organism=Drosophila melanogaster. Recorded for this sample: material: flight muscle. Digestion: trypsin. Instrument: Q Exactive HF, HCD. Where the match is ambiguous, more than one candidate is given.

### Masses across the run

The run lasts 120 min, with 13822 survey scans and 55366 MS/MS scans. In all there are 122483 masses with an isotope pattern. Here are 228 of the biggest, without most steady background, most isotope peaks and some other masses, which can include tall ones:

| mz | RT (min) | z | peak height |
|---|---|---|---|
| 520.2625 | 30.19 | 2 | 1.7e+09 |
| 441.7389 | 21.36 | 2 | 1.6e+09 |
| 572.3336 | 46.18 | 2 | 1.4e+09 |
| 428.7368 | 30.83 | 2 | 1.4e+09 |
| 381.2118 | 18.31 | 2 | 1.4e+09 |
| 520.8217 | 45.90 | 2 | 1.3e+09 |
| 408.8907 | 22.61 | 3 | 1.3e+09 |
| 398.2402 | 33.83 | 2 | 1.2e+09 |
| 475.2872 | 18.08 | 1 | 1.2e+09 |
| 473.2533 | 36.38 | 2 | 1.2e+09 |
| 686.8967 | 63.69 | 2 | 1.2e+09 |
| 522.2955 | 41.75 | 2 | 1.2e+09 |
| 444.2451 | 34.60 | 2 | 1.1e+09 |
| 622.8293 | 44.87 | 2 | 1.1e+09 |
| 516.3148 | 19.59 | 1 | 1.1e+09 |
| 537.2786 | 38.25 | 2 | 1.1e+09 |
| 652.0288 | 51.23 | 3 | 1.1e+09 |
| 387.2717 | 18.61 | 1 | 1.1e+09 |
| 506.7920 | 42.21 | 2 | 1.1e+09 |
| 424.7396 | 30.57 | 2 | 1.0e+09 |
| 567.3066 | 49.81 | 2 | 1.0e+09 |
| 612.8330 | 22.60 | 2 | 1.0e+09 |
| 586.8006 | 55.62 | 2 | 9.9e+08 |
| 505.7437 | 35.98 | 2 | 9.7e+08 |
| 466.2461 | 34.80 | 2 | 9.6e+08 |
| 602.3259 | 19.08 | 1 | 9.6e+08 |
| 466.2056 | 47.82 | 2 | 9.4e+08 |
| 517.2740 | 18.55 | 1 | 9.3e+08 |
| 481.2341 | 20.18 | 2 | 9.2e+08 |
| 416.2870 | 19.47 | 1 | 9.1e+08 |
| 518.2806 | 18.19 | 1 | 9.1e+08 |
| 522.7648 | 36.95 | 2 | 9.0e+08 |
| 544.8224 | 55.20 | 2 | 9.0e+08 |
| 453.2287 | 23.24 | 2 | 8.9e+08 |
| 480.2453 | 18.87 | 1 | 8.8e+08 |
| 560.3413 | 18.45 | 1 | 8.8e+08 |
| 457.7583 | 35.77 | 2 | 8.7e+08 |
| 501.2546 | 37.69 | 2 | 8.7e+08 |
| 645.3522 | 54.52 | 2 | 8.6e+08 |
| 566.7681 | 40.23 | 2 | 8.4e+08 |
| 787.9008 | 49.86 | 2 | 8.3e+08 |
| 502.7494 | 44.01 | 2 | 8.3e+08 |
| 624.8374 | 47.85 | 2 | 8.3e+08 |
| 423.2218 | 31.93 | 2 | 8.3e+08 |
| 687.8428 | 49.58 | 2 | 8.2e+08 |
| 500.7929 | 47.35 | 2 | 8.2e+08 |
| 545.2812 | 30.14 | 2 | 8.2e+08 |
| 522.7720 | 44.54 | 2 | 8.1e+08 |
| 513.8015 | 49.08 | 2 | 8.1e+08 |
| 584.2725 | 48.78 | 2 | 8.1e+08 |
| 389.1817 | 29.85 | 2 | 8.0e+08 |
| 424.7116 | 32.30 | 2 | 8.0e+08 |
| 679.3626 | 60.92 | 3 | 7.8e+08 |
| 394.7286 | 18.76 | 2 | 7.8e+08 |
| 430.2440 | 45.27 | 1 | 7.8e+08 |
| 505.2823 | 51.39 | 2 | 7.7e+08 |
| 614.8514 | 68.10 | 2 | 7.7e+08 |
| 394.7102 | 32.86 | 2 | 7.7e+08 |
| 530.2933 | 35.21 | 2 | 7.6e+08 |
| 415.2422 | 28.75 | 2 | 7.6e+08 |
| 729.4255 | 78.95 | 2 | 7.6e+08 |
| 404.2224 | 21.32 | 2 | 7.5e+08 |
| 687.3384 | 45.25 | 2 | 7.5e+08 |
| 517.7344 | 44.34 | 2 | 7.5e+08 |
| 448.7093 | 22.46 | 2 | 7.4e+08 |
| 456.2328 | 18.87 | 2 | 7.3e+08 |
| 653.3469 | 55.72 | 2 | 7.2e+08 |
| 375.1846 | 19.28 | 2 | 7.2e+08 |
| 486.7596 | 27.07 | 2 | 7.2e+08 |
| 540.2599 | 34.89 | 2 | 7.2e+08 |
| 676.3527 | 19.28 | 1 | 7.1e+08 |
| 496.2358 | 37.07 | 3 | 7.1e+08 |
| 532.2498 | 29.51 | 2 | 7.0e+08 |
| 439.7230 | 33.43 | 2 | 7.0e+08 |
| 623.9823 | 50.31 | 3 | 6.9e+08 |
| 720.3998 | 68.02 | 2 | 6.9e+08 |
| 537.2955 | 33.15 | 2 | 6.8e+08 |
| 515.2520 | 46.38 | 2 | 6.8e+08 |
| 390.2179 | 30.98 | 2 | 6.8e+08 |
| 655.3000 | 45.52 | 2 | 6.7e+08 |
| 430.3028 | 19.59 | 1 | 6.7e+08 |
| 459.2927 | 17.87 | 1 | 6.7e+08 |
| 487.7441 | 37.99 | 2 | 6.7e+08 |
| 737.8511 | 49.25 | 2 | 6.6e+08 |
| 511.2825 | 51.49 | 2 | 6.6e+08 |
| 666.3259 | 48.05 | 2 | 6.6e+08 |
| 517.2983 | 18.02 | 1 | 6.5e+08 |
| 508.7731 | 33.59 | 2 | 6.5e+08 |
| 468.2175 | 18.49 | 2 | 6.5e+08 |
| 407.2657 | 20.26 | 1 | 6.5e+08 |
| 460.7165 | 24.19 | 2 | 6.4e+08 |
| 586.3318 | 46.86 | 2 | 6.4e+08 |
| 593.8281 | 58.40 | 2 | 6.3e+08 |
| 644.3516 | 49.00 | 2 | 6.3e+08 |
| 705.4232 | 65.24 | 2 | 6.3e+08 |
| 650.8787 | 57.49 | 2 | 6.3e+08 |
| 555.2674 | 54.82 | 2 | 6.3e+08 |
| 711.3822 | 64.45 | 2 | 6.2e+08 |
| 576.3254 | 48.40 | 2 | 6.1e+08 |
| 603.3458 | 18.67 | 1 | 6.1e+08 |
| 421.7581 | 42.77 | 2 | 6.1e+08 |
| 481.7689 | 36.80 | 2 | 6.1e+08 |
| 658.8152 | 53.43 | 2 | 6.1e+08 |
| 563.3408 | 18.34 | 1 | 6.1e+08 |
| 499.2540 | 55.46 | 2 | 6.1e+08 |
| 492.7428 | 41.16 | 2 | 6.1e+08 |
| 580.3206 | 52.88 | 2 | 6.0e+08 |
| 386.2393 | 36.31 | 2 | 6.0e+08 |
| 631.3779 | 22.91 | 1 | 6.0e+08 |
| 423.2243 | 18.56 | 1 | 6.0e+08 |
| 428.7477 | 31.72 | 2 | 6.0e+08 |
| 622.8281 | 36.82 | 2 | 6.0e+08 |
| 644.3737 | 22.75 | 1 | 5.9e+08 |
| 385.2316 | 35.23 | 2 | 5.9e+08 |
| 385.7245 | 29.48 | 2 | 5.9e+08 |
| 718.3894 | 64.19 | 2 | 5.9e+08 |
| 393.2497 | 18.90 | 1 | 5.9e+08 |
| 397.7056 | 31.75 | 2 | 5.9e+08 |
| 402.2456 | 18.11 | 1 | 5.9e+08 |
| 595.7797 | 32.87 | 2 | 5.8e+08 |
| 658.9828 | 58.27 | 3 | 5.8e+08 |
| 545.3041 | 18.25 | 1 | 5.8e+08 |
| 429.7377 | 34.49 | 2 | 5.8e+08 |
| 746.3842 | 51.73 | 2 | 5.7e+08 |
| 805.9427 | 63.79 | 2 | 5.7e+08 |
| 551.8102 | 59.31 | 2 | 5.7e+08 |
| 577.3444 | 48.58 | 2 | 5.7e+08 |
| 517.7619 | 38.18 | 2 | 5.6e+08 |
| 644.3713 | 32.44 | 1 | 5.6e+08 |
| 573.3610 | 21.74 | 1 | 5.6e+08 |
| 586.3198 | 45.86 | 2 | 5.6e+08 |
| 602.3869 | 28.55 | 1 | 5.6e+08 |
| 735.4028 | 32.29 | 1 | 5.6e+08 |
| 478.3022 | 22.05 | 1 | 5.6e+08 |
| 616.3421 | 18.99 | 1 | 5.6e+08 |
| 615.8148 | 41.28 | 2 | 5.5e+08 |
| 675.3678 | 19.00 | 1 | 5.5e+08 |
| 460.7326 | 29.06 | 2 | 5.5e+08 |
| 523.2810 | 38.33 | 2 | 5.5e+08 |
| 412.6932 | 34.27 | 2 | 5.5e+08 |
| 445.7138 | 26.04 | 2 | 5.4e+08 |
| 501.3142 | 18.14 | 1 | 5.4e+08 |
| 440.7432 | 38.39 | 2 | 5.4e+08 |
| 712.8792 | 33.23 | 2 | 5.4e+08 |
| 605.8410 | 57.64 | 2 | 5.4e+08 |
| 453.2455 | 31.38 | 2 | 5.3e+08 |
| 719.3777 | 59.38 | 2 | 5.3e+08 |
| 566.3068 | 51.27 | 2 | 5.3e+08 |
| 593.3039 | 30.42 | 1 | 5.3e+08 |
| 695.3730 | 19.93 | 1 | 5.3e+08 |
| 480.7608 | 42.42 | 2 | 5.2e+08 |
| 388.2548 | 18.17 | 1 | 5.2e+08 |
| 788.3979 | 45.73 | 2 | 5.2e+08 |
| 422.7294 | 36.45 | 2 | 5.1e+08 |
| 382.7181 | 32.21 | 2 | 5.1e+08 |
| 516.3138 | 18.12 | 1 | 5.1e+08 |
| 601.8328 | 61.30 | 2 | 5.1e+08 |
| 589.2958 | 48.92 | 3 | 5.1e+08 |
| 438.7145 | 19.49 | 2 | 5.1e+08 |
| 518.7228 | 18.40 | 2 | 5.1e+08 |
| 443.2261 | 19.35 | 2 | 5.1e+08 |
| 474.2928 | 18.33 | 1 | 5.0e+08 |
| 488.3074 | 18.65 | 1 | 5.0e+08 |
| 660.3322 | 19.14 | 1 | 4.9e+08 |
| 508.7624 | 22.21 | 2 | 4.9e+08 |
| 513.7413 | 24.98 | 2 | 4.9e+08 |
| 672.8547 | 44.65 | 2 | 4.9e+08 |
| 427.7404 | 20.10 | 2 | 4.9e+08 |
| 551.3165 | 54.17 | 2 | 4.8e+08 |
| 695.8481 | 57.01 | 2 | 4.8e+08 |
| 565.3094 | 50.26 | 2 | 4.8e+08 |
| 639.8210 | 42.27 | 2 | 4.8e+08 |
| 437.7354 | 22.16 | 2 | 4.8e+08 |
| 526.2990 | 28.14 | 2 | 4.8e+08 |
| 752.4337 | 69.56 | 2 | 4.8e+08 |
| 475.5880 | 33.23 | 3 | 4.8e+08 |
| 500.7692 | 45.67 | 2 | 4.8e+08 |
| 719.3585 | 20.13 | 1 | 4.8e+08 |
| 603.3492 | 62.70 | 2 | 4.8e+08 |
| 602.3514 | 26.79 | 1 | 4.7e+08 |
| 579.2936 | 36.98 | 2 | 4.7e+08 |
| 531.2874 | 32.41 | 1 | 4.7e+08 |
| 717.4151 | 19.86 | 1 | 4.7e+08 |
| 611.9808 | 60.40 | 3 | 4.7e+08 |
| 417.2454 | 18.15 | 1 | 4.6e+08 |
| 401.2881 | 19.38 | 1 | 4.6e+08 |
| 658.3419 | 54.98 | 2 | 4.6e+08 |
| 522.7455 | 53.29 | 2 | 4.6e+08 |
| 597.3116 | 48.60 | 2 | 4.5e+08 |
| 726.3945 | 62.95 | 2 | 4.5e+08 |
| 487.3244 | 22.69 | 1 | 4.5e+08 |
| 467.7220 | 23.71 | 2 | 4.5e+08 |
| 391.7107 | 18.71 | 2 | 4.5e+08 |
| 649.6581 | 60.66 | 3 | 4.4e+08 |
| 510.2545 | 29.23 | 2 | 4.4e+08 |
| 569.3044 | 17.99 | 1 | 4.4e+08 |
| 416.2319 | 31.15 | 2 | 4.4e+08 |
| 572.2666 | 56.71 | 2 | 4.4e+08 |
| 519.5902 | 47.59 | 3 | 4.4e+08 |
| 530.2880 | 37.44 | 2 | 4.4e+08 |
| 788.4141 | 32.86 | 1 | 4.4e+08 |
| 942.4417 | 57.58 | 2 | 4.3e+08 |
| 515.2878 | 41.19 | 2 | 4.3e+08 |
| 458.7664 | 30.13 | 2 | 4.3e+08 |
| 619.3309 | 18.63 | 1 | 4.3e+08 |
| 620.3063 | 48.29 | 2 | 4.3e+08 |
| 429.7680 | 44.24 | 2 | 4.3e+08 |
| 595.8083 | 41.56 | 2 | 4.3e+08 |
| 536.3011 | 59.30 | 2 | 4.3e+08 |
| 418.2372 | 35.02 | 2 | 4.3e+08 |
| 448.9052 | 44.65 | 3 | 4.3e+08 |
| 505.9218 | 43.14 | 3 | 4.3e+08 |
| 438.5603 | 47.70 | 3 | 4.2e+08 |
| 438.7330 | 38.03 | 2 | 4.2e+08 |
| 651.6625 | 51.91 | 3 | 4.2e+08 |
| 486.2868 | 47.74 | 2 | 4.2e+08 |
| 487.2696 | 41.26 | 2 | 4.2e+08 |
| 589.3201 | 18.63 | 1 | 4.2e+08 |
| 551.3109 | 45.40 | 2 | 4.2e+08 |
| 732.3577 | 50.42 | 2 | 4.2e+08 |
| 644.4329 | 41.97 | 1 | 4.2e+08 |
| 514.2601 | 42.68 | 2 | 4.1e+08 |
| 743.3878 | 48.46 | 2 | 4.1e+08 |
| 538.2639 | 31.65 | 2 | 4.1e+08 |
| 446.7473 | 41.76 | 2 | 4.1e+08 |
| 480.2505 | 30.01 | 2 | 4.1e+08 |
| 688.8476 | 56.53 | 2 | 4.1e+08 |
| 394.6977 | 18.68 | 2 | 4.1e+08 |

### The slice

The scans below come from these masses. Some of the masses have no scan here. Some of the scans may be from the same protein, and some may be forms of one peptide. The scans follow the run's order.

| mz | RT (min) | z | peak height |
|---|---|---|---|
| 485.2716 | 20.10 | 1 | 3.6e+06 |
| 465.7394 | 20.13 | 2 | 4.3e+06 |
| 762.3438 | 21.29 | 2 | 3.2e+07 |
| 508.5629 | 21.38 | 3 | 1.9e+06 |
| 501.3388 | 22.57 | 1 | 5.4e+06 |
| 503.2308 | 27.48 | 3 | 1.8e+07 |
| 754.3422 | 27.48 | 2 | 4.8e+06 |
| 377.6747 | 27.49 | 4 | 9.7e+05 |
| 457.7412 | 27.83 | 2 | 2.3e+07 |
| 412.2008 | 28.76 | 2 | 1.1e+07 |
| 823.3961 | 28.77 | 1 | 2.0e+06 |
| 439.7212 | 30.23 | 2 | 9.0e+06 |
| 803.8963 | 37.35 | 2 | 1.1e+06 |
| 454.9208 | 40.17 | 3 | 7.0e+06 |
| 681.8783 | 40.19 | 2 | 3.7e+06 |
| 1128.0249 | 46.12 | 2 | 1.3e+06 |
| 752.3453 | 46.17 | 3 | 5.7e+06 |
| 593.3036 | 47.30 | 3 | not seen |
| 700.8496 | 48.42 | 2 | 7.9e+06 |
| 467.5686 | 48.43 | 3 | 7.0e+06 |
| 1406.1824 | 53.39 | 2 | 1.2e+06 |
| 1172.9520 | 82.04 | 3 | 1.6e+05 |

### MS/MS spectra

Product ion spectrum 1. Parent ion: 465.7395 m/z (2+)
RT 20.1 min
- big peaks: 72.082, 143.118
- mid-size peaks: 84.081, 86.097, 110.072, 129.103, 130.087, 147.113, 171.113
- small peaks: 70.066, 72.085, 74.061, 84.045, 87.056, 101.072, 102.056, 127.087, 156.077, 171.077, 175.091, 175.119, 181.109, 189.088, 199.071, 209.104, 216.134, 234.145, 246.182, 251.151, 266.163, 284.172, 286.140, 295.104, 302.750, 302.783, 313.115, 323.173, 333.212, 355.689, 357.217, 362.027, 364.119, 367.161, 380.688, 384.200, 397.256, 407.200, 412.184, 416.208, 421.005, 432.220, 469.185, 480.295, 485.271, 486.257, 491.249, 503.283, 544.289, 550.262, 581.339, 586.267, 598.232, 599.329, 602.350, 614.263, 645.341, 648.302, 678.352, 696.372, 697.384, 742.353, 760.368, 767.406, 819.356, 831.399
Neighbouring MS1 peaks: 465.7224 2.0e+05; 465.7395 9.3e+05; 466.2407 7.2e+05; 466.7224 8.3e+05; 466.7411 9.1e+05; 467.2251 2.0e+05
Peaks accounted for: 147.113 (y(1) +K), 284.172 (y(2) +H), 397.256 (y(3) +L), 544.289 (y(4) +M(+15.99)), 645.341 (y(5) +T), 323.173 (y(5)²⁺), 760.368 (y(6) +D), 380.688 (y(6)²⁺), 831.399 (y(7) +A), 416.208 (y(7)²⁺), 171.113 (b(2) +VA), 286.140 (b(3) +D), 129.103 (y(1)-H2O), 130.087 (y(1)-NH3), 266.163 (y(2)-H2O), 480.295 (y(4)-CH4SO), 581.339 (y(5)-CH4SO), 696.372 (y(6)-CH4SO), 742.353 (y(6)-H2O), 767.406 (y(7)-CH4SO), 407.200 (y(7)-H2O²⁺), 143.118 (a(2)), 251.151 (int(LH)), 364.119 (int(DTM(+15.99))), 72.082 (V immonium), 74.061 (T immonium), 84.081 (K-NH3 immonium), 86.097 (L/I immonium), 110.072 (H immonium)
Peptide: VADTM(+15.99)LHK
Estimated confidence: 99%
Source protein: Z band alternatively spliced PDZ-motif protein 66, isoform E (Zasp66, Q8IQB4)

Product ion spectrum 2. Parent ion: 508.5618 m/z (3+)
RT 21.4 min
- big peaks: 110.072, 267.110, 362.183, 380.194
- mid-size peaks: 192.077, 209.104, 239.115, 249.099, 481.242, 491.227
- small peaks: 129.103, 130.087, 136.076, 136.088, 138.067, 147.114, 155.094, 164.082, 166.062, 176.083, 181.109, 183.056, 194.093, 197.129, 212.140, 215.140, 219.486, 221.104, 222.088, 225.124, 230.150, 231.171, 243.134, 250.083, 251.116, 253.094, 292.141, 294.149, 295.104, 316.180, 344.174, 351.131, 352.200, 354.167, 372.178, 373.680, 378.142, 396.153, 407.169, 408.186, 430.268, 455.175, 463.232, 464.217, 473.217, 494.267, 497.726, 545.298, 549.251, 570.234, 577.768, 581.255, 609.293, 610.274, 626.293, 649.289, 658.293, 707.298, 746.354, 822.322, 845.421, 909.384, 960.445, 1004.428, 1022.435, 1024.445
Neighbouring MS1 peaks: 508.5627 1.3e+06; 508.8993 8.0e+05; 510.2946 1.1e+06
Peaks accounted for: 147.114 (y(1) +K), 294.149 (y(2) +M(+15.99)), 494.267 (y(4) +SI), 609.293 (y(5) +D), 746.354 (y(6) +H), 373.680 (y(6)²⁺), 1024.445 (y(8) +DY), 581.255 (y(9)²⁺ +H), 658.293 (y(11)²⁺ +PG), 209.104 (b(2) +AH), 129.103 (y(1)-H2O), 130.087 (y(1)-NH3), 230.150 (y(2)-CH4SO), 430.268 (y(4)-CH4SO), 545.298 (y(5)-CH4SO), 845.421 (y(7)-CH4SO), 960.445 (y(8)-CH4SO), 626.293 (y(11)-CH4SO²⁺), 649.289 (y(11)-H2O²⁺), 181.109 (a(2)), 292.141 (int(HPG)), 407.169 (int(PGHD)), 570.234 (int(PGHDY)), 110.072 (H immonium), 136.076 (Y immonium)
Peptide: AHPGHDYHDSIM(+15.99)K
Estimated confidence: 99%
Source protein: Z band alternatively spliced PDZ-motif protein 66, isoform E (Zasp66, Q8IQB4)

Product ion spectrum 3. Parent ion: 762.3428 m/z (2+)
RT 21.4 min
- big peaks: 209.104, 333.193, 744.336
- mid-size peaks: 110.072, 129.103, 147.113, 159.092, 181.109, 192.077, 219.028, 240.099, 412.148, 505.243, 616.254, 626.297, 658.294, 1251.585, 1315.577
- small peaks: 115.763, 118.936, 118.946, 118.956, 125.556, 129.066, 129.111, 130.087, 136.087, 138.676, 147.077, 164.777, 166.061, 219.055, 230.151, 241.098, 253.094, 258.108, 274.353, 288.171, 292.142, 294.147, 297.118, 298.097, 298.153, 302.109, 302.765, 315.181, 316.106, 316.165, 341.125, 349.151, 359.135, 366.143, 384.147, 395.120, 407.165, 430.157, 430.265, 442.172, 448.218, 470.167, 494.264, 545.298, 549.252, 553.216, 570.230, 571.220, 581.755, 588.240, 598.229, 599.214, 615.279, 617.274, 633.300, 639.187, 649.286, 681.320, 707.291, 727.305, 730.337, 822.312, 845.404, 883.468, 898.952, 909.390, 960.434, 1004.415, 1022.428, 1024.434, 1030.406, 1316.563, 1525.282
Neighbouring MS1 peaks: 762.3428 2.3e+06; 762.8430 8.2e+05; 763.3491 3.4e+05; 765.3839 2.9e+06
The same neutral mass as scan 2, at another charge and at about the same time. Shared peaks include that scan's b(2), y(1), y(2), y(4), y(8) and y(11)²⁺.
Peaks accounted for: 147.113 (y(1) +K), 294.147 (y(2) +M(+15.99)), 494.264 (y(4) +SI), 1024.434 (y(8)), 1315.577 (y(11) +PGH), 658.294 (y(11)²⁺), 209.104 (b(2) +AH), 1030.406 (b(9)), 129.103 (y(1)-H2O), 130.087 (y(1)-NH3), 230.151 (y(2)-CH4SO), 430.265 (y(4)-CH4SO), 545.298 (y(5)-CH4SO), 1251.585 (y(11)-CH4SO), 649.286 (y(11)-H2O²⁺), 181.109 (a(2)), 730.337 (precursor-CH4SO²⁺), 292.142 (int(HPG)), 407.165 (int(PGHD)), 553.216 (int(HDYH)), 570.230 (int(PGHDY)), 707.291 (int(PGHDYH)), 110.072 (H immonium)
Peptide: AHPGHDYHDSIM(+15.99)K
Estimated confidence: 90%
Source protein: Z band alternatively spliced PDZ-motif protein 66, isoform E (Zasp66, Q8IQB4)

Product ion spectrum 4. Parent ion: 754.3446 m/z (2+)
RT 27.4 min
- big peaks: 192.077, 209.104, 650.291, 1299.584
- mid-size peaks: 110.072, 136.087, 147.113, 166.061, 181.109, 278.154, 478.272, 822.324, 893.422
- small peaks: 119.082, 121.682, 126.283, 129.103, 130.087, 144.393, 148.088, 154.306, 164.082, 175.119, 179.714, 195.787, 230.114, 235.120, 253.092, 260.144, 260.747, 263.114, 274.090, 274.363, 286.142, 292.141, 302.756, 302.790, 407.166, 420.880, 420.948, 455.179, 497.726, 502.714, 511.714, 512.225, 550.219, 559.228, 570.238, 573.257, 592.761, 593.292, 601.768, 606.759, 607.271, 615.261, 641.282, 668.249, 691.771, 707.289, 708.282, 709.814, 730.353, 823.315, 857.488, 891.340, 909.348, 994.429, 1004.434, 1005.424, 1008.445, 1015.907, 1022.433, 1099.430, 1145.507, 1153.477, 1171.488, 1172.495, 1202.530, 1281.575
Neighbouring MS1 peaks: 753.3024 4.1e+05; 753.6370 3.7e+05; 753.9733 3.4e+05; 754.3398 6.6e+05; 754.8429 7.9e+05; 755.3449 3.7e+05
Against scan 2, the neutral mass is about 15.99 Da lighter. Recurring here: scan 2's b(2) and y(1). Shifted by that mass: scan 2's y(2) to 278.154, y(4) to 478.272, y(5) to 593.292, y(6) to 730.353, y(8) to 1008.445.
Peaks accounted for: 147.113 (y(1) +K), 278.154 (y(2) +M), 478.272 (y(4) +SI), 593.292 (y(5) +D), 730.353 (y(6) +H), 893.422 (y(7) +Y), 1008.445 (y(8) +D), 1145.507 (y(9) +H), 573.257 (y(9)²⁺), 1202.530 (y(10) +G), 601.768 (y(10)²⁺), 1299.584 (y(11) +P), 650.291 (y(11)²⁺), 209.104 (b(2) +AH), 615.261 (b(6)), 559.228 (b(10)²⁺), 129.103 (y(1)-H2O), 130.087 (y(1)-NH3), 260.144 (y(2)-H2O), 592.761 (y(10)-H2O²⁺), 1281.575 (y(11)-H2O), 641.282 (y(11)-H2O²⁺), 709.814 (y(12)-H2O²⁺), 1099.430 (b(10)-H2O), 550.219 (b(10)-H2O²⁺), 606.759 (b(11)-H2O²⁺), 181.109 (a(2)), 235.120 (int(HP)), 253.092 (int(HD)), 292.141 (int(HPG)), 407.166 (int(PGHD)), 707.289 (int(PGHDYH)), 110.072 (H immonium)
Peptide: AHPGHDYHDSIMK
Estimated confidence: 99%
Source protein: Z band alternatively spliced PDZ-motif protein 66, isoform E (Zasp66, Q8IQB4)

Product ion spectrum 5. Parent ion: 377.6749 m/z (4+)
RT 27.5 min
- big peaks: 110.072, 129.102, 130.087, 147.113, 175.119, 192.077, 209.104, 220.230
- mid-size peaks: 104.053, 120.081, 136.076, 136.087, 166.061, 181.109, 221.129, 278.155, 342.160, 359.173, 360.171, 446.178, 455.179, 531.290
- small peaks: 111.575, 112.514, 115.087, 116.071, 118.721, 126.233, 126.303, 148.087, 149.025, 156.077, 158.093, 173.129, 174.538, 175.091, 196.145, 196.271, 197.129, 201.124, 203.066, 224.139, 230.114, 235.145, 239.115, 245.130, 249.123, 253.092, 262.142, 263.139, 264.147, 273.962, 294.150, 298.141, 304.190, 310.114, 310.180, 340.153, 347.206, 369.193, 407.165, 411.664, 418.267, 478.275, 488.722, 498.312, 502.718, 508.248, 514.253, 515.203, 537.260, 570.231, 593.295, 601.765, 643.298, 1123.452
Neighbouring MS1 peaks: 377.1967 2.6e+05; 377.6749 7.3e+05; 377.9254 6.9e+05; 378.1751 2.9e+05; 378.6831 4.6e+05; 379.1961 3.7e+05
Same neutral mass as scan 4, in a different charge state and at about the same time. The peaks in common include scan 4's b(2), y(1), y(2), y(4), y(5) and y(10)²⁺.
Peaks accounted for: 147.113 (y(1) +K), 278.155 (y(2) +M), 478.275 (y(4) +SI), 593.295 (y(5) +D), 601.765 (y(10)²⁺), 209.104 (b(2) +AH), 129.102 (y(1)-H2O), 130.087 (y(1)-NH3), 181.109 (a(2)), 310.114 (int(GHD)), 407.165 (int(PGHD)), 570.231 (int(PGHDY)), 104.053 (M immonium), 110.072 (H immonium), 136.076 (Y immonium)
Peptide: AHPGHDYHDSIMK
Estimated confidence: 99%
Source protein: Z band alternatively spliced PDZ-motif protein 66, isoform E (Zasp66, Q8IQB4)

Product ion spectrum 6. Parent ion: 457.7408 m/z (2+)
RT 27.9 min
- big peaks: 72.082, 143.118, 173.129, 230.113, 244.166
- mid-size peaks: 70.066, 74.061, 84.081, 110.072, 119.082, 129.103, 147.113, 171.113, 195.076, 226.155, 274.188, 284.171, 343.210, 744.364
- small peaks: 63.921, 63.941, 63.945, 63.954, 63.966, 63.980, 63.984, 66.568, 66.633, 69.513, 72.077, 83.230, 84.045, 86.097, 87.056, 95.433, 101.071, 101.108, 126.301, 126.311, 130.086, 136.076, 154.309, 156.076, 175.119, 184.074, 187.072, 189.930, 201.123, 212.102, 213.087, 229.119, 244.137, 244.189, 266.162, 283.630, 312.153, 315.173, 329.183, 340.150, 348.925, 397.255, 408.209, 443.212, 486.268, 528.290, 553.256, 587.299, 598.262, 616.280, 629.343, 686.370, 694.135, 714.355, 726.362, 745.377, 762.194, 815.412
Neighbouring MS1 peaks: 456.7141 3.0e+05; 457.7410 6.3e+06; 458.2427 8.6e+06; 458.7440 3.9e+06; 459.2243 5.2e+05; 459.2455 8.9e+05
Relative to scan 1, the neutral mass is about 16.00 Da lighter. Shared peaks include that scan's b(2), y(1), y(2) and y(3). Moved by the same mass, divided by the ion's charge: that scan's y(4) to 528.290, y(5) to 629.343, y(5)²⁺ to 315.173, y(6) to 744.364, y(7) to 815.412.
Peaks accounted for: 147.113 (y(1) +K), 284.171 (y(2) +H), 397.255 (y(3) +L), 528.290 (y(4) +M), 629.343 (y(5) +T), 315.173 (y(5)²⁺), 744.364 (y(6) +D), 815.412 (y(7) +A), 408.209 (y(7)²⁺), 171.113 (b(2) +VA), 129.103 (y(1)-H2O), 130.086 (y(1)-NH3), 266.162 (y(2)-H2O), 726.362 (y(6)-H2O), 143.118 (a(2)), 72.082 (V immonium), 74.061 (T immonium), 84.081 (K-NH3 immonium), 86.097 (L/I immonium), 101.108 (K immonium), 110.072 (H immonium)
Peptide: VADTMLHK
Estimated confidence: 99%
Source protein: Z band alternatively spliced PDZ-motif protein 66, isoform E (Zasp66, Q8IQB4)

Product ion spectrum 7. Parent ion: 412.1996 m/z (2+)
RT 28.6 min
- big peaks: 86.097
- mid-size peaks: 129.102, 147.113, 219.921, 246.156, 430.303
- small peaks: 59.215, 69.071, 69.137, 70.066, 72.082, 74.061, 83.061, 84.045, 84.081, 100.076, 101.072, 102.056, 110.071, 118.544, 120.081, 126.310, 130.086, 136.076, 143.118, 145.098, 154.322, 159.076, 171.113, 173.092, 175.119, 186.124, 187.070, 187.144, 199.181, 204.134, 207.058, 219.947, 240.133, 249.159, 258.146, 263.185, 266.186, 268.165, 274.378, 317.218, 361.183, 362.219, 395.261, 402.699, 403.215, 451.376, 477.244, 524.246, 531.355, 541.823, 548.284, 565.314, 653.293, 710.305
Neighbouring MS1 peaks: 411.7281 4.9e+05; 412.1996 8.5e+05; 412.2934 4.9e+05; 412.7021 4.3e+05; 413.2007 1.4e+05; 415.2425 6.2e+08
Peaks accounted for: 175.119 (y(1) +R), 246.156 (y(2) +A), 361.183 (y(3) +D), 524.246 (y(4) +Y), 653.293 (y(5) +E), 710.305 (y(6) +G), 171.113 (b(2) +IG), 143.118 (a(2)), 159.076 (int(GE-CO)), 187.070 (int(GE)), 84.045 (E-H2O immonium), 86.097 (L/I immonium), 102.056 (E immonium), 136.076 (Y immonium)
Peptide: IGEYDAR
Estimated confidence: 99%
Source protein: Z band alternatively spliced PDZ-motif protein 66, isoform E (Zasp66, Q8IQB4)

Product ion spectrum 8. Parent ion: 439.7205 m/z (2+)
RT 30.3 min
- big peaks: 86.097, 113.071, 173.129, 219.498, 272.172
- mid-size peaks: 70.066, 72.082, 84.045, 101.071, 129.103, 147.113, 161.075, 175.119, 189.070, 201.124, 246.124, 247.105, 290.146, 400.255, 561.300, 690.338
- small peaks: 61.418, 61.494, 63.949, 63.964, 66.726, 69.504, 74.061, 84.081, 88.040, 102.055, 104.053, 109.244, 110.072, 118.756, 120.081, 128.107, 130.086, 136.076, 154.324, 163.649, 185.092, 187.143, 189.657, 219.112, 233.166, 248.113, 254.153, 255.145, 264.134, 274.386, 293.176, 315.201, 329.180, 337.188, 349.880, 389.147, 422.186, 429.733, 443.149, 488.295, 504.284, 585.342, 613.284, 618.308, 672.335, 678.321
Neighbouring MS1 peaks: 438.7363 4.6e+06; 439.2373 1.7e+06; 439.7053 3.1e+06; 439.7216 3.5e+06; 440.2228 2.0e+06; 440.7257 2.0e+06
Peaks accounted for: none
Peptide: none found

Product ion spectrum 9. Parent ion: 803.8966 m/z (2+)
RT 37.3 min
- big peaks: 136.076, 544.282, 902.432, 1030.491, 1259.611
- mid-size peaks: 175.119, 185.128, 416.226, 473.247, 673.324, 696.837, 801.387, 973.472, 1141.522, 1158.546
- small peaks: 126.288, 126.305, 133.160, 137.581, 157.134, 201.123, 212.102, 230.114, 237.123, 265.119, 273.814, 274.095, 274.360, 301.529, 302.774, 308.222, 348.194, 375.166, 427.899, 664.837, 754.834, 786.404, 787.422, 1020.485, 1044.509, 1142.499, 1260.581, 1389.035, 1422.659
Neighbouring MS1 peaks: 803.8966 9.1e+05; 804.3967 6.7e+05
Peaks accounted for: 175.119 (y(1) +R), 416.226 (y(4) +PGS), 473.247 (y(5) +G), 544.282 (y(6) +A), 673.324 (y(7) +E), 801.387 (y(8) +Q), 902.432 (y(9) +T), 973.472 (y(10) +A), 1030.491 (y(11) +G), 1158.546 (y(12) +Q), 1259.611 (y(13) +T), 1422.659 (y(14) +Y), 185.128 (b(2) +IA), 348.194 (b(3) +Y), 1141.522 (y(12)-NH3), 157.134 (a(2)), 212.102 (int(GPG)), 230.114 (int(TQ)), 237.123 (int(YT-CO)), 265.119 (int(YT)), 136.076 (Y immonium)
Peptide: IAYTQGATQEAGPGSR
Estimated confidence: 99%
Source protein: Z band alternatively spliced PDZ-motif protein 66, isoform E (Zasp66, Q8IQB4)

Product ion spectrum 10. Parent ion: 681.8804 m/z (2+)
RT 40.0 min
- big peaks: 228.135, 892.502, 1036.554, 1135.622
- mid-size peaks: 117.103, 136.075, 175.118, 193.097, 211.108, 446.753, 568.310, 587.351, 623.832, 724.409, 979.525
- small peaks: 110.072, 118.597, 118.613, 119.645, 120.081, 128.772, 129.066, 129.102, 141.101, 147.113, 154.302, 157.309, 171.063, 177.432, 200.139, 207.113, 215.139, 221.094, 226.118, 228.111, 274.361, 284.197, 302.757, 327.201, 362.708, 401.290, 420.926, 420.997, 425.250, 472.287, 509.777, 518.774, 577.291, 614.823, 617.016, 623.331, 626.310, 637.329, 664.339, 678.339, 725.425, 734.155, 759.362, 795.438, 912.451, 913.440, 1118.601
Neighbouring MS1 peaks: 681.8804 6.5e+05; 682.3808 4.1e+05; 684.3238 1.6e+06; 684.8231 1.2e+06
Peaks accounted for: 175.118 (y(1) +R), 401.290 (y(3) +LL), 587.351 (y(5) +GE), 724.409 (y(6) +H), 362.708 (y(6)²⁺), 795.438 (y(7) +A), 892.502 (y(8) +P), 446.753 (y(8)²⁺), 979.525 (y(9) +S), 1036.554 (y(10) +G), 518.774 (y(10)²⁺), 1135.622 (y(11) +V), 228.135 (b(2) +VQ), 327.201 (b(3) +V), 568.310 (b(6) +GSP), 509.777 (y(10)-H2O²⁺), 1118.601 (y(11)-NH3), 623.331 (y(12)-H2O²⁺), 623.832 (y(12)-NH3²⁺), 211.108 (b(2)-NH3), 200.139 (a(2)), 110.072 (H immonium)
Peptide: VQVGSPAHGELLR
Estimated confidence: 99%
Source protein: Z band alternatively spliced PDZ-motif protein 66, isoform E (Zasp66, Q8IQB4)

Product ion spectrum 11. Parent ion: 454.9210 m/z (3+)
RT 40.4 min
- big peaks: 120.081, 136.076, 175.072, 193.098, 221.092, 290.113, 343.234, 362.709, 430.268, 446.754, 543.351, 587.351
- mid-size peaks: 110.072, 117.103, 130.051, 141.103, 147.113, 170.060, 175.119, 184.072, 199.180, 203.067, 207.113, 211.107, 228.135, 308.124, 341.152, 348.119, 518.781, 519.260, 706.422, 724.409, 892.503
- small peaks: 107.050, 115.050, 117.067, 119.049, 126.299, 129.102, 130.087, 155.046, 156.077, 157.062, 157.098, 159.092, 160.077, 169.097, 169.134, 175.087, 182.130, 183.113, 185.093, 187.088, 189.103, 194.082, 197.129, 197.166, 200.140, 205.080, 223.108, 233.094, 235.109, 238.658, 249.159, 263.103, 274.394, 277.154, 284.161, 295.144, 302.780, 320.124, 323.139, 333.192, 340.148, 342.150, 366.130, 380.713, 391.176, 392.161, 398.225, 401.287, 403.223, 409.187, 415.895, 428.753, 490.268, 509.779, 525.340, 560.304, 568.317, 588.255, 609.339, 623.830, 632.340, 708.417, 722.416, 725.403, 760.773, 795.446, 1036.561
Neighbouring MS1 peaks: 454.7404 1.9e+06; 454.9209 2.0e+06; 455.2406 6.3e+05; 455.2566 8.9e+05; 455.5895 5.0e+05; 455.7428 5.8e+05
The same neutral mass as scan 10, at another charge and at about the same time. Recurring here: scan 10's y(5), y(6), y(6)²⁺, y(7), y(8), y(8)²⁺, y(10) and y(10)²⁺.
Peaks accounted for: 175.119 (y(1) +R), 401.287 (y(3) +LL), 587.351 (y(5) +GE), 724.409 (y(6) +H), 362.709 (y(6)²⁺), 795.446 (y(7) +A), 398.225 (y(7)²⁺), 892.503 (y(8) +P), 446.754 (y(8)²⁺), 490.268 (y(9)²⁺ +S), 1036.561 (y(10) +G), 518.781 (y(10)²⁺), 632.340 (y(12)²⁺ +QV), 228.135 (b(2) +VQ), 568.317 (b(6)), 509.779 (y(10)-H2O²⁺), 623.830 (y(12)-NH3²⁺), 211.107 (b(2)-NH3), 200.140 (a(2)), 110.072 (H immonium)
Peptide: VQVGSPAHGELLR
Estimated confidence: 99%
Source protein: Z band alternatively spliced PDZ-motif protein 66, isoform E (Zasp66, Q8IQB4)
Looks chimeric with: DSYLSPVK, 2+, precursor 454.74. Ions: 147.113 (y(1)), 203.067 (b(2)), 343.234 (y(3)), 366.130 (b(3)), 430.268 (y(4)), 543.351 (y(5))

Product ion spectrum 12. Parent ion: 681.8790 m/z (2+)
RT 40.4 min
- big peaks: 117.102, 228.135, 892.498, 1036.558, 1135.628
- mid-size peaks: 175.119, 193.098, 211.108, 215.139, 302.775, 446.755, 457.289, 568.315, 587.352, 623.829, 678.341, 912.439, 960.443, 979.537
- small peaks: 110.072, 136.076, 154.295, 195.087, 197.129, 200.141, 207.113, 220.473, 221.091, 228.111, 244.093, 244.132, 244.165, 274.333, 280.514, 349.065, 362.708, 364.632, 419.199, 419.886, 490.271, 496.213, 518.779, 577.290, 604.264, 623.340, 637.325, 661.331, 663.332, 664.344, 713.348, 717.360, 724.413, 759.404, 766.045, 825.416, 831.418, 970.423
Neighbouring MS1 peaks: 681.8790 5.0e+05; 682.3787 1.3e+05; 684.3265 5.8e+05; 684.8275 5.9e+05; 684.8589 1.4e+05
Same neutral mass as scan 11, in a different charge state and at about the same time. Shared peaks include that scan's y(5), y(6), y(6)²⁺, y(8), y(8)²⁺, y(9)²⁺, y(10) and y(10)²⁺.
Peaks accounted for: 175.119 (y(1) +R), 587.352 (y(5)), 724.413 (y(6) +H), 362.708 (y(6)²⁺), 892.498 (y(8) +PA), 446.755 (y(8)²⁺), 979.537 (y(9) +S), 490.271 (y(9)²⁺), 1036.558 (y(10) +G), 518.779 (y(10)²⁺), 1135.628 (y(11) +V), 228.135 (b(2) +VQ), 568.315 (b(6)), 623.340 (y(12)-H2O²⁺), 623.829 (y(12)-NH3²⁺), 211.108 (b(2)-NH3), 200.141 (a(2)), 195.087 (int(HG)), 244.132 (int(VGS)), 110.072 (H immonium)
Peptide: VQVGSPAHGELLR
Estimated confidence: 99%
Source protein: Z band alternatively spliced PDZ-motif protein 66, isoform E (Zasp66, Q8IQB4)

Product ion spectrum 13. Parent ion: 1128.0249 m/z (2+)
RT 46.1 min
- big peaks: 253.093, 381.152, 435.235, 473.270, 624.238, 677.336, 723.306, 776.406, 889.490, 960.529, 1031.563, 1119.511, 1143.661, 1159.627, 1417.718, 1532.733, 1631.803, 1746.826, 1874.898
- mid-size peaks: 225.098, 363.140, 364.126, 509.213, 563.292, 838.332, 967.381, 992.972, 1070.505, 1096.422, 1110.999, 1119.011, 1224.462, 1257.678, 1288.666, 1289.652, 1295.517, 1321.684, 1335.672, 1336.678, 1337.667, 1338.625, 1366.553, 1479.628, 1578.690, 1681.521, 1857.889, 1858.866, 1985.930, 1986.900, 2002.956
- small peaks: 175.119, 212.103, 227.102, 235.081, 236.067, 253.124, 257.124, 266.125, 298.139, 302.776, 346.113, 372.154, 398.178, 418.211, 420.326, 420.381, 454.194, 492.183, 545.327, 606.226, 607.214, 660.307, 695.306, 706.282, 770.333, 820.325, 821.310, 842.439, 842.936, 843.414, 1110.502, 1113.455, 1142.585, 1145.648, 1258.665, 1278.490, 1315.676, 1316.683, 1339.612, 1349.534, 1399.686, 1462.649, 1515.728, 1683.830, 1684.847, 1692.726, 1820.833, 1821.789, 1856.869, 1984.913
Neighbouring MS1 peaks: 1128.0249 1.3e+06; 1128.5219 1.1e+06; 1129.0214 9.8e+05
Peaks accounted for: 175.119 (y(1) +R), 435.235 (y(3) +PY), 563.292 (y(4) +Q), 677.336 (y(5) +N), 776.406 (y(6) +V), 889.490 (y(7) +I), 960.529 (y(8) +A), 1031.563 (y(9) +A), 1159.627 (y(10) +Q), 1288.666 (y(11) +E), 1417.718 (y(12) +E), 1532.733 (y(13) +D), 1631.803 (y(14) +V), 1746.826 (y(15) +D), 1874.898 (y(16) +Q), 2002.956 (y(17) +Q), 1070.505 (y(18)²⁺ +H), 253.093 (b(2) +DH), 381.152 (b(3) +Q), 509.213 (b(4) +Q), 624.238 (b(5) +D), 723.306 (b(6) +V), 838.332 (b(7) +D), 967.381 (b(8) +E), 1096.422 (b(9) +E), 1224.462 (b(10) +Q), 1295.517 (b(11) +A), 1366.553 (b(12) +A), 1479.628 (b(13) +I), 1578.690 (b(14) +V), 1692.726 (b(15) +N), 418.211 (y(3)-NH3), 660.307 (y(5)-NH3), 1142.585 (y(10)-NH3), 1399.686 (y(12)-H2O), 1515.728 (y(13)-NH3), 1856.869 (y(16)-H2O), 1984.913 (y(17)-H2O), 1985.930 (y(17)-NH3), 992.972 (y(17)-H2O²⁺), 235.081 (b(2)-H2O), 363.140 (b(3)-H2O), 364.126 (b(3)-NH3), 492.183 (b(4)-NH3), 606.226 (b(5)-H2O), 607.214 (b(5)-NH3), 706.282 (b(6)-NH3), 820.325 (b(7)-H2O), 821.310 (b(7)-NH3), 1278.490 (b(11)-NH3), 1349.534 (b(12)-NH3), 225.098 (a(2)), 695.306 (a(6)), 1119.011 (precursor-H2O²⁺), 1119.511 (precursor-NH3²⁺), 257.124 (int(QQ)), 266.125 (int(HQ)), 372.154 (int(QQD))
Peptide: DHQQDVDEEQAAIVNQPYR
Estimated confidence: 99%
Source protein: Z band alternatively spliced PDZ-motif protein 66, isoform E (Zasp66, Q8IQB4)

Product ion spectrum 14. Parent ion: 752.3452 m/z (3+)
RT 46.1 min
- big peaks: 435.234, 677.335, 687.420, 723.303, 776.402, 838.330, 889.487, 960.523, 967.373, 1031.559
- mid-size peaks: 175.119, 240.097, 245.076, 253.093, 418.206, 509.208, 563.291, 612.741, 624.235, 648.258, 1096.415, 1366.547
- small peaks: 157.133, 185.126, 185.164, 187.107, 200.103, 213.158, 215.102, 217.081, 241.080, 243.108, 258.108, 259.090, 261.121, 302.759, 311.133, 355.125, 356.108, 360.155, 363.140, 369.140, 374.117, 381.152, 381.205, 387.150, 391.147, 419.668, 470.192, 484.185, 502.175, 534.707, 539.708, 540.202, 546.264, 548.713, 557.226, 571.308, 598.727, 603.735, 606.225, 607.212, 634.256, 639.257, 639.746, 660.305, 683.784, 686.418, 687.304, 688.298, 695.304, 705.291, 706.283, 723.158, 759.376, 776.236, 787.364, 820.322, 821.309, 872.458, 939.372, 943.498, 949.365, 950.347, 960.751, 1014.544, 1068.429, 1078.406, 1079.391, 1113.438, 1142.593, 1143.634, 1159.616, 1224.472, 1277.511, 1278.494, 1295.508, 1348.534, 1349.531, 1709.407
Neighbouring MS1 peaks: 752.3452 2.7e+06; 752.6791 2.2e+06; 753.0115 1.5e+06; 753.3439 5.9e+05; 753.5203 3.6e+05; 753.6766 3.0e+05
Same neutral mass as scan 13, at another charge and at about the same time. Shared peaks include that scan's y(3), y(4), y(5), y(6), y(7), y(8), y(9) and y(10).
Peaks accounted for: 175.119 (y(1) +R), 435.234 (y(3) +PY), 563.291 (y(4) +Q), 677.335 (y(5) +N), 776.402 (y(6) +V), 889.487 (y(7) +I), 960.523 (y(8) +A), 1031.559 (y(9) +A), 1159.616 (y(10) +Q), 253.093 (b(2) +DH), 381.152 (b(3) +Q), 509.208 (b(4) +Q), 624.235 (b(5) +D), 723.303 (b(6) +V), 838.330 (b(7) +D), 419.668 (b(7)²⁺), 967.373 (b(8) +E), 484.185 (b(8)²⁺), 1096.415 (b(9) +E), 548.713 (b(9)²⁺), 1224.472 (b(10) +Q), 612.741 (b(10)²⁺), 1295.508 (b(11) +A), 648.258 (b(11)²⁺), 1366.547 (b(12) +A), 418.206 (y(3)-NH3), 546.264 (y(4)-NH3), 660.305 (y(5)-NH3), 759.376 (y(6)-NH3), 872.458 (y(7)-NH3), 943.498 (y(8)-NH3), 1142.593 (y(10)-NH3), 363.140 (b(3)-H2O), 606.225 (b(5)-H2O), 607.212 (b(5)-NH3), 705.291 (b(6)-H2O), 706.283 (b(6)-NH3), 820.322 (b(7)-H2O), 821.309 (b(7)-NH3), 949.365 (b(8)-H2O), 950.347 (b(8)-NH3), 1078.406 (b(9)-H2O), 1079.391 (b(9)-NH3), 539.708 (b(9)-H2O²⁺), 540.202 (b(9)-NH3²⁺), 603.735 (b(10)-H2O²⁺), 1278.494 (b(11)-NH3), 639.257 (b(11)-H2O²⁺), 639.746 (b(11)-NH3²⁺), 1348.534 (b(12)-H2O), 1349.531 (b(12)-NH3), 695.304 (a(6)), 939.372 (a(8)), 157.133 (int(AI-CO)), 185.126 (int(AI)), 185.164 (int(IV-CO)), 187.107 (int(DV-CO)), 200.103 (int(QA)), 213.158 (int(IV)), 215.102 (int(DV)), 217.081 (int(DE-CO)), 240.097 (int(EQ-H2O)), 241.080 (int(EE-H2O)), 243.108 (int(NQ)), 245.076 (int(DE)), 258.108 (int(EQ)), 259.090 (int(EE)), 261.121 (int(PY)), 356.108 (int(DEE-H2O)), 369.140 (int(EEQ-H2O)), 374.117 (int(DEE)), 387.150 (int(EEQ)), 502.175 (int(DEEQ))
Peptide: DHQQDVDEEQAAIVNQPYR
Estimated confidence: 90%
Source protein: Z band alternatively spliced PDZ-motif protein 66, isoform E (Zasp66, Q8IQB4)

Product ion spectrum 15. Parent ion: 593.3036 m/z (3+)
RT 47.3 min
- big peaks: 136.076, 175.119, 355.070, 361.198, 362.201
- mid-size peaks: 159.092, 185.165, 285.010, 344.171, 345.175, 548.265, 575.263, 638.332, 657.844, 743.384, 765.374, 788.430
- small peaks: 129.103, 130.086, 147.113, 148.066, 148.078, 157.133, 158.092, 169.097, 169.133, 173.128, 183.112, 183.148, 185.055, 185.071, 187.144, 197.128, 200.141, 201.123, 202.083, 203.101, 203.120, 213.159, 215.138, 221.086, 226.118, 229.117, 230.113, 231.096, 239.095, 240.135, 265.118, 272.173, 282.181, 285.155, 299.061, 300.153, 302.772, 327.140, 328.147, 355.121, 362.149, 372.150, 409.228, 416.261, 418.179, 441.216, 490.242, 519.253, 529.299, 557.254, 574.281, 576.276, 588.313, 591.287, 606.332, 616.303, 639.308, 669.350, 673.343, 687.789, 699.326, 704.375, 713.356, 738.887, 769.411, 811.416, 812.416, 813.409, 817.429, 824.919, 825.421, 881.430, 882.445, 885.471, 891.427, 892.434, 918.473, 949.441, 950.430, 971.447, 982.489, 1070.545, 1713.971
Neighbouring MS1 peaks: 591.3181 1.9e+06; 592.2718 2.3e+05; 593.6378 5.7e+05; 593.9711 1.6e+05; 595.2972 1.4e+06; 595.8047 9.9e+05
Peaks accounted for: 175.119 (y(1) +R), 409.228 (y(3) +PH), 669.350 (y(5) +LM(+15.99)), 881.430 (y(7) +PD), 441.216 (y(7)²⁺), 982.489 (y(8) +T), 638.332 (y(11)²⁺ +PPV), 202.083 (b(2) +SN), 158.092 (y(1)-NH3), 148.078 (y(2)-NH3²⁺), 817.429 (y(7)-CH4SO), 606.332 (y(11)-CH4SO²⁺), 185.055 (b(2)-NH3), 372.150 (b(4)-H2O)
Peptide: SNSTLPPVTPDLM(+15.99)PHR
Estimated confidence: 90%
Source protein: Z band alternatively spliced PDZ-motif protein 66, isoform E (Zasp66, Q8IQB4)

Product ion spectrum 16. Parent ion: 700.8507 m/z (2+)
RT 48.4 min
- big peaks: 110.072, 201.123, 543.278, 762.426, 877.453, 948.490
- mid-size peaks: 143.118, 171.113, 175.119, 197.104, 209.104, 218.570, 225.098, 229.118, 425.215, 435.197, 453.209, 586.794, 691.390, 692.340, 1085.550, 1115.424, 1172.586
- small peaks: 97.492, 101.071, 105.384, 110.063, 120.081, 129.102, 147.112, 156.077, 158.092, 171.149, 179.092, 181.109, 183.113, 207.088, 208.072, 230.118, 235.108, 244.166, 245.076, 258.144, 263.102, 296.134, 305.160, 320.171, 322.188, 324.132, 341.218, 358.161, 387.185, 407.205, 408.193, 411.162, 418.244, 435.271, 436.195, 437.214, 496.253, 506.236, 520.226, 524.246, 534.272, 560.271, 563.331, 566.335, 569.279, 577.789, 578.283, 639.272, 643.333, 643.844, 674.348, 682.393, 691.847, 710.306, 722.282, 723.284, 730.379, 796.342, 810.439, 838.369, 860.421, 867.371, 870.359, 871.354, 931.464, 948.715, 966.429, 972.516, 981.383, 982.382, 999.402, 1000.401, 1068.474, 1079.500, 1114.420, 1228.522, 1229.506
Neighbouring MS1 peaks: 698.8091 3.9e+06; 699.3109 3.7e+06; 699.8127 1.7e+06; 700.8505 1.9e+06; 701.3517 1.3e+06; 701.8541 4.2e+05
Peaks accounted for: 175.119 (y(1) +R), 322.188 (y(2) +F), 435.271 (y(3) +L), 563.331 (y(4) +Q), 691.390 (y(5) +Q), 762.426 (y(6) +A), 877.453 (y(7) +D), 948.490 (y(8) +A), 1085.550 (y(9) +H), 543.278 (y(9)²⁺), 1172.586 (y(10) +S), 586.794 (y(10)²⁺), 643.333 (y(11)²⁺ +L), 229.118 (b(2) +DL), 453.209 (b(4) +SH), 524.246 (b(5) +A), 639.272 (b(6) +D), 710.306 (b(7) +A), 838.369 (b(8) +Q), 966.429 (b(9) +Q), 158.092 (y(1)-NH3), 305.160 (y(2)-NH3), 418.244 (y(3)-NH3), 860.421 (y(7)-NH3), 931.464 (y(8)-NH3), 534.272 (y(9)-H2O²⁺), 577.789 (y(10)-H2O²⁺), 578.283 (y(10)-NH3²⁺), 435.197 (b(4)-H2O), 506.236 (b(5)-H2O), 201.123 (a(2)), 425.215 (a(4)), 496.253 (a(5)), 691.847 (precursor-H2O²⁺), 692.340 (precursor-NH3²⁺), 181.109 (int(HA-CO)), 197.104 (int(SH-CO)), 207.088 (int(SH-H2O)), 209.104 (int(HA)), 225.098 (int(SH)), 296.134 (int(SHA)), 324.132 (int(HAD)), 411.162 (int(SHAD)), 101.071 (Q immonium), 110.072 (H immonium), 120.081 (F immonium)
Peptide: DLSHADAQQLFR
Estimated confidence: 99%
Source protein: Z band alternatively spliced PDZ-motif protein 66, isoform E (Zasp66, Q8IQB4)

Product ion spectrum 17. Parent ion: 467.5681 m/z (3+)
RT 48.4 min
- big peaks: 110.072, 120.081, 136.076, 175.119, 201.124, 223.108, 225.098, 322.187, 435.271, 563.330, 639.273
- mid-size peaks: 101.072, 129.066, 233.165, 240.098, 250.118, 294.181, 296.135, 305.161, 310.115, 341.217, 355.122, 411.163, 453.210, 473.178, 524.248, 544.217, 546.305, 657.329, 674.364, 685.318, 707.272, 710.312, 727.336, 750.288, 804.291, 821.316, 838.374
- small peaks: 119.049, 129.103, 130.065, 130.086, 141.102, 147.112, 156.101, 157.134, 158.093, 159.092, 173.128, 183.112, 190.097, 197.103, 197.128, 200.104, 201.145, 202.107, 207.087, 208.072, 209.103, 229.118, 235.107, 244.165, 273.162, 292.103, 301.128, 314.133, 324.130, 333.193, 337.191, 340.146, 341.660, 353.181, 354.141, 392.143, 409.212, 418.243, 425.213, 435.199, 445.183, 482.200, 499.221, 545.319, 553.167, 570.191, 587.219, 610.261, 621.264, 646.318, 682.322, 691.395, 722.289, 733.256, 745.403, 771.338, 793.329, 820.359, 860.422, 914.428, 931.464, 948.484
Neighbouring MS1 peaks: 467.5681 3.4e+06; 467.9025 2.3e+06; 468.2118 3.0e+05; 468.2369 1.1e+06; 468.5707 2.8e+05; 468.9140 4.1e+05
Same neutral mass as scan 16, in a different charge state and at about the same time. Shared peaks include that scan's b(7), b(8), y(1), y(2), y(3), y(4), y(5) and y(8).
Peaks accounted for: 175.119 (y(1) +R), 322.187 (y(2) +F), 435.271 (y(3) +L), 563.330 (y(4) +Q), 691.395 (y(5) +Q), 948.484 (y(8) +ADA), 229.118 (b(2) +DL), 453.210 (b(4) +SH), 524.248 (b(5) +A), 639.273 (b(6) +D), 710.312 (b(7) +A), 838.374 (b(8) +Q), 158.093 (y(1)-NH3), 305.161 (y(2)-NH3), 418.243 (y(3)-NH3), 545.319 (y(4)-H2O), 546.305 (y(4)-NH3), 674.364 (y(5)-NH3), 745.403 (y(6)-NH3), 860.422 (y(7)-NH3), 931.464 (y(8)-NH3), 435.199 (b(4)-H2O), 621.264 (b(6)-H2O), 820.359 (b(8)-H2O), 201.124 (a(2)), 425.213 (a(4)), 197.103 (int(SH-CO)), 200.104 (int(AQ)), 207.087 (int(SH-H2O)), 209.103 (int(HA)), 225.098 (int(SH)), 296.135 (int(SHA)), 324.130 (int(HAD)), 411.163 (int(SHAD)), 101.072 (Q immonium), 110.072 (H immonium), 120.081 (F immonium)
Peptide: DLSHADAQQLFR
Estimated confidence: 99%
Source protein: Z band alternatively spliced PDZ-motif protein 66, isoform E (Zasp66, Q8IQB4)

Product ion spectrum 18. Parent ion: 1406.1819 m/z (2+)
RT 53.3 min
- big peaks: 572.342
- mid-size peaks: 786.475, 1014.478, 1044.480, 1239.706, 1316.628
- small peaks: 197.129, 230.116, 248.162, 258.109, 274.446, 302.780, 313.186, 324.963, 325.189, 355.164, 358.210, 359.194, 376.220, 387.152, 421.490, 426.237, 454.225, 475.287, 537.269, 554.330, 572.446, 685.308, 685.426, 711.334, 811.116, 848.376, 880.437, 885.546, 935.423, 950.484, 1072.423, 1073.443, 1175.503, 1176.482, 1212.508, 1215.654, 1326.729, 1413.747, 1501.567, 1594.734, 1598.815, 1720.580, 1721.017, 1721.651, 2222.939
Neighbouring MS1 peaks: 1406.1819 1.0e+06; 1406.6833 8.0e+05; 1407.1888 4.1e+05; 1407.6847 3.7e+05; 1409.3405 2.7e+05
Peaks accounted for: 248.162 (y(2) +TK), 376.220 (y(3) +Q), 475.287 (y(4) +V), 572.342 (y(5) +P), 685.426 (y(6) +I), 786.475 (y(7) +T), 885.546 (y(8) +V), 1239.706 (y(11) +PQE), 1326.729 (y(12) +S), 1413.747 (y(13) +S), 1598.815 (y(15) +GQ), 313.186 (b(3) +AIQ), 685.308 (b(7)), 848.376 (b(8) +Y), 935.423 (b(9) +S), 1212.508 (b(11) +NY), 358.210 (y(3)-H2O), 359.194 (y(3)-NH3), 554.330 (y(5)-H2O), 197.129 (int(PV)), 230.116 (int(QT)), 258.109 (int(QE)), 325.189 (int(PVQ)), 355.164 (int(PQE)), 387.152 (int(QEE)), 426.237 (int(PVQT))
Peptide: AIQEEGGYSNYGQSSPQEVTIPVQTK selected as M+1
Estimated confidence: 99%
Source protein: Z band alternatively spliced PDZ-motif protein 66, isoform E (Zasp66, Q8IQB4)

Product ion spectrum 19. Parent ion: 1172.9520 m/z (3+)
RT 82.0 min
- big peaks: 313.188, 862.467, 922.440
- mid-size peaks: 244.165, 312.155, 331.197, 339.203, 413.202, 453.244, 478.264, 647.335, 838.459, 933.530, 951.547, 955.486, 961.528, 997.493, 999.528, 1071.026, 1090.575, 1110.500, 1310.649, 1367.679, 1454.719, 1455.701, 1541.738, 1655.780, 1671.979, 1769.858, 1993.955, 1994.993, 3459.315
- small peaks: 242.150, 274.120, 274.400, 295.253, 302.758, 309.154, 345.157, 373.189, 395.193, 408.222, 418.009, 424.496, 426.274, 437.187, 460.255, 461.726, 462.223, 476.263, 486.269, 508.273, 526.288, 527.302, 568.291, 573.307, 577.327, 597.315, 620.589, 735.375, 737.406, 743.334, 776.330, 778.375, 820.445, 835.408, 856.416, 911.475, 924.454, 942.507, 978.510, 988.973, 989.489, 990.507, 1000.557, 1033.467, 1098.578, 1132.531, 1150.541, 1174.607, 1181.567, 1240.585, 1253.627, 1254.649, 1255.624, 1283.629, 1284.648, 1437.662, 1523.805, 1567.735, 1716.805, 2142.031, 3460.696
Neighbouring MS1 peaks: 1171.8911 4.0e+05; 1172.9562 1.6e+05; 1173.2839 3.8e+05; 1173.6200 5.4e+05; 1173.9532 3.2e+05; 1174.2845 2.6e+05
Peaks accounted for: 244.165 (y(2) +PK), 331.197 (y(3) +S), 478.264 (y(4) +F), 577.327 (y(5) +V), 862.467 (y(8) +PST), 961.528 (y(9) +V), 1090.575 (y(10) +E), 1253.627 (y(11) +Y), 1310.649 (y(12) +G), 1367.679 (y(13) +G), 1454.719 (y(14) +S), 1541.738 (y(15) +S), 1655.780 (y(16) +N), 1993.955 (y(19) +PQL), 997.493 (y(19)²⁺), 1071.026 (y(20)²⁺ +F), 1283.629 (y(24)²⁺), 313.188 (b(3) +ALQ), 426.274 (b(4) +L), 737.406 (b(7) +PVD), 838.459 (b(8) +T), 951.547 (b(9) +L), 460.255 (y(4)-H2O), 647.335 (y(12)-NH3²⁺), 1437.662 (y(14)-NH3), 988.973 (y(19)-NH3²⁺), 820.445 (b(8)-H2O), 933.530 (b(9)-H2O), 242.150 (int(LQ)), 312.155 (int(PVD)), 339.203 (int(QLP)), 413.202 (int(PVDT)), 453.244 (int(PQLN)), 486.269 (int(FPQL)), 526.288 (int(PVDTL))
Peptide: ALQLPVDTLPQTVFPQLNSSGGYEVPSTVFSPK
Estimated confidence: 99%
Source protein: Z band alternatively spliced PDZ-motif protein 66, isoform E (Zasp66, Q8IQB4)

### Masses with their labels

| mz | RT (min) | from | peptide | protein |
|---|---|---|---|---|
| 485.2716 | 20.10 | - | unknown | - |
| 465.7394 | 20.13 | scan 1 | VADTM(+15.99)LHK | Zasp66 |
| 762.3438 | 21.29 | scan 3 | AHPGHDYHDSIM(+15.99)K | Zasp66 |
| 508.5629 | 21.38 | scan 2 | AHPGHDYHDSIM(+15.99)K | Zasp66 |
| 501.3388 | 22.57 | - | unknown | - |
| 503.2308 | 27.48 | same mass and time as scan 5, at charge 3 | AHPGHDYHDSIMK | Zasp66 |
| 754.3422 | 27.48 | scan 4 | AHPGHDYHDSIMK | Zasp66 |
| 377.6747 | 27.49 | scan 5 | AHPGHDYHDSIMK | Zasp66 |
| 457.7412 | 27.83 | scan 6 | VADTMLHK | Zasp66 |
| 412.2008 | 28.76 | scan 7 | IGEYDAR | Zasp66 |
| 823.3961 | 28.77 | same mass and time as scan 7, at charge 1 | IGEYDAR | Zasp66 |
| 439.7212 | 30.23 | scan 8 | unknown | - |
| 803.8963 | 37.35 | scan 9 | IAYTQGATQEAGPGSR | Zasp66 |
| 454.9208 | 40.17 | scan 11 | VQVGSPAHGELLR | Zasp66 |
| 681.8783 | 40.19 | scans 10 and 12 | VQVGSPAHGELLR | Zasp66 |
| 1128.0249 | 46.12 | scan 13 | DHQQDVDEEQAAIVNQPYR | Zasp66 |
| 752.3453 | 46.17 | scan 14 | DHQQDVDEEQAAIVNQPYR | Zasp66 |
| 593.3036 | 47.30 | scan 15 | SNSTLPPVTPDLM(+15.99)PHR | Zasp66 |
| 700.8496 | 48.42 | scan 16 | DLSHADAQQLFR | Zasp66 |
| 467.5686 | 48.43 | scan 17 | DLSHADAQQLFR | Zasp66 |
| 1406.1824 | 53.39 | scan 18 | AIQEEGGYSNYGQSSPQEVTIPVQTK selected as M+1 | Zasp66 |
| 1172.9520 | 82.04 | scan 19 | ALQLPVDTLPQTVFPQLNSSGGYEVPSTVFSPK | Zasp66 |

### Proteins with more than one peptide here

- Scans 1, 2, 3, 4, 5, 6, 7, 9, 10, 11, 12, 13, 14, 15, 16, 17, 18 and 19: 10 peptides of Z band alternatively spliced PDZ-motif protein 66, isoform E (Zasp66, Q8IQB4). These scans cover residues 68-80, 87-105, 121-152, 167-199, 203-221, 253-265, 268-275 and 353-378 of its 430 residues.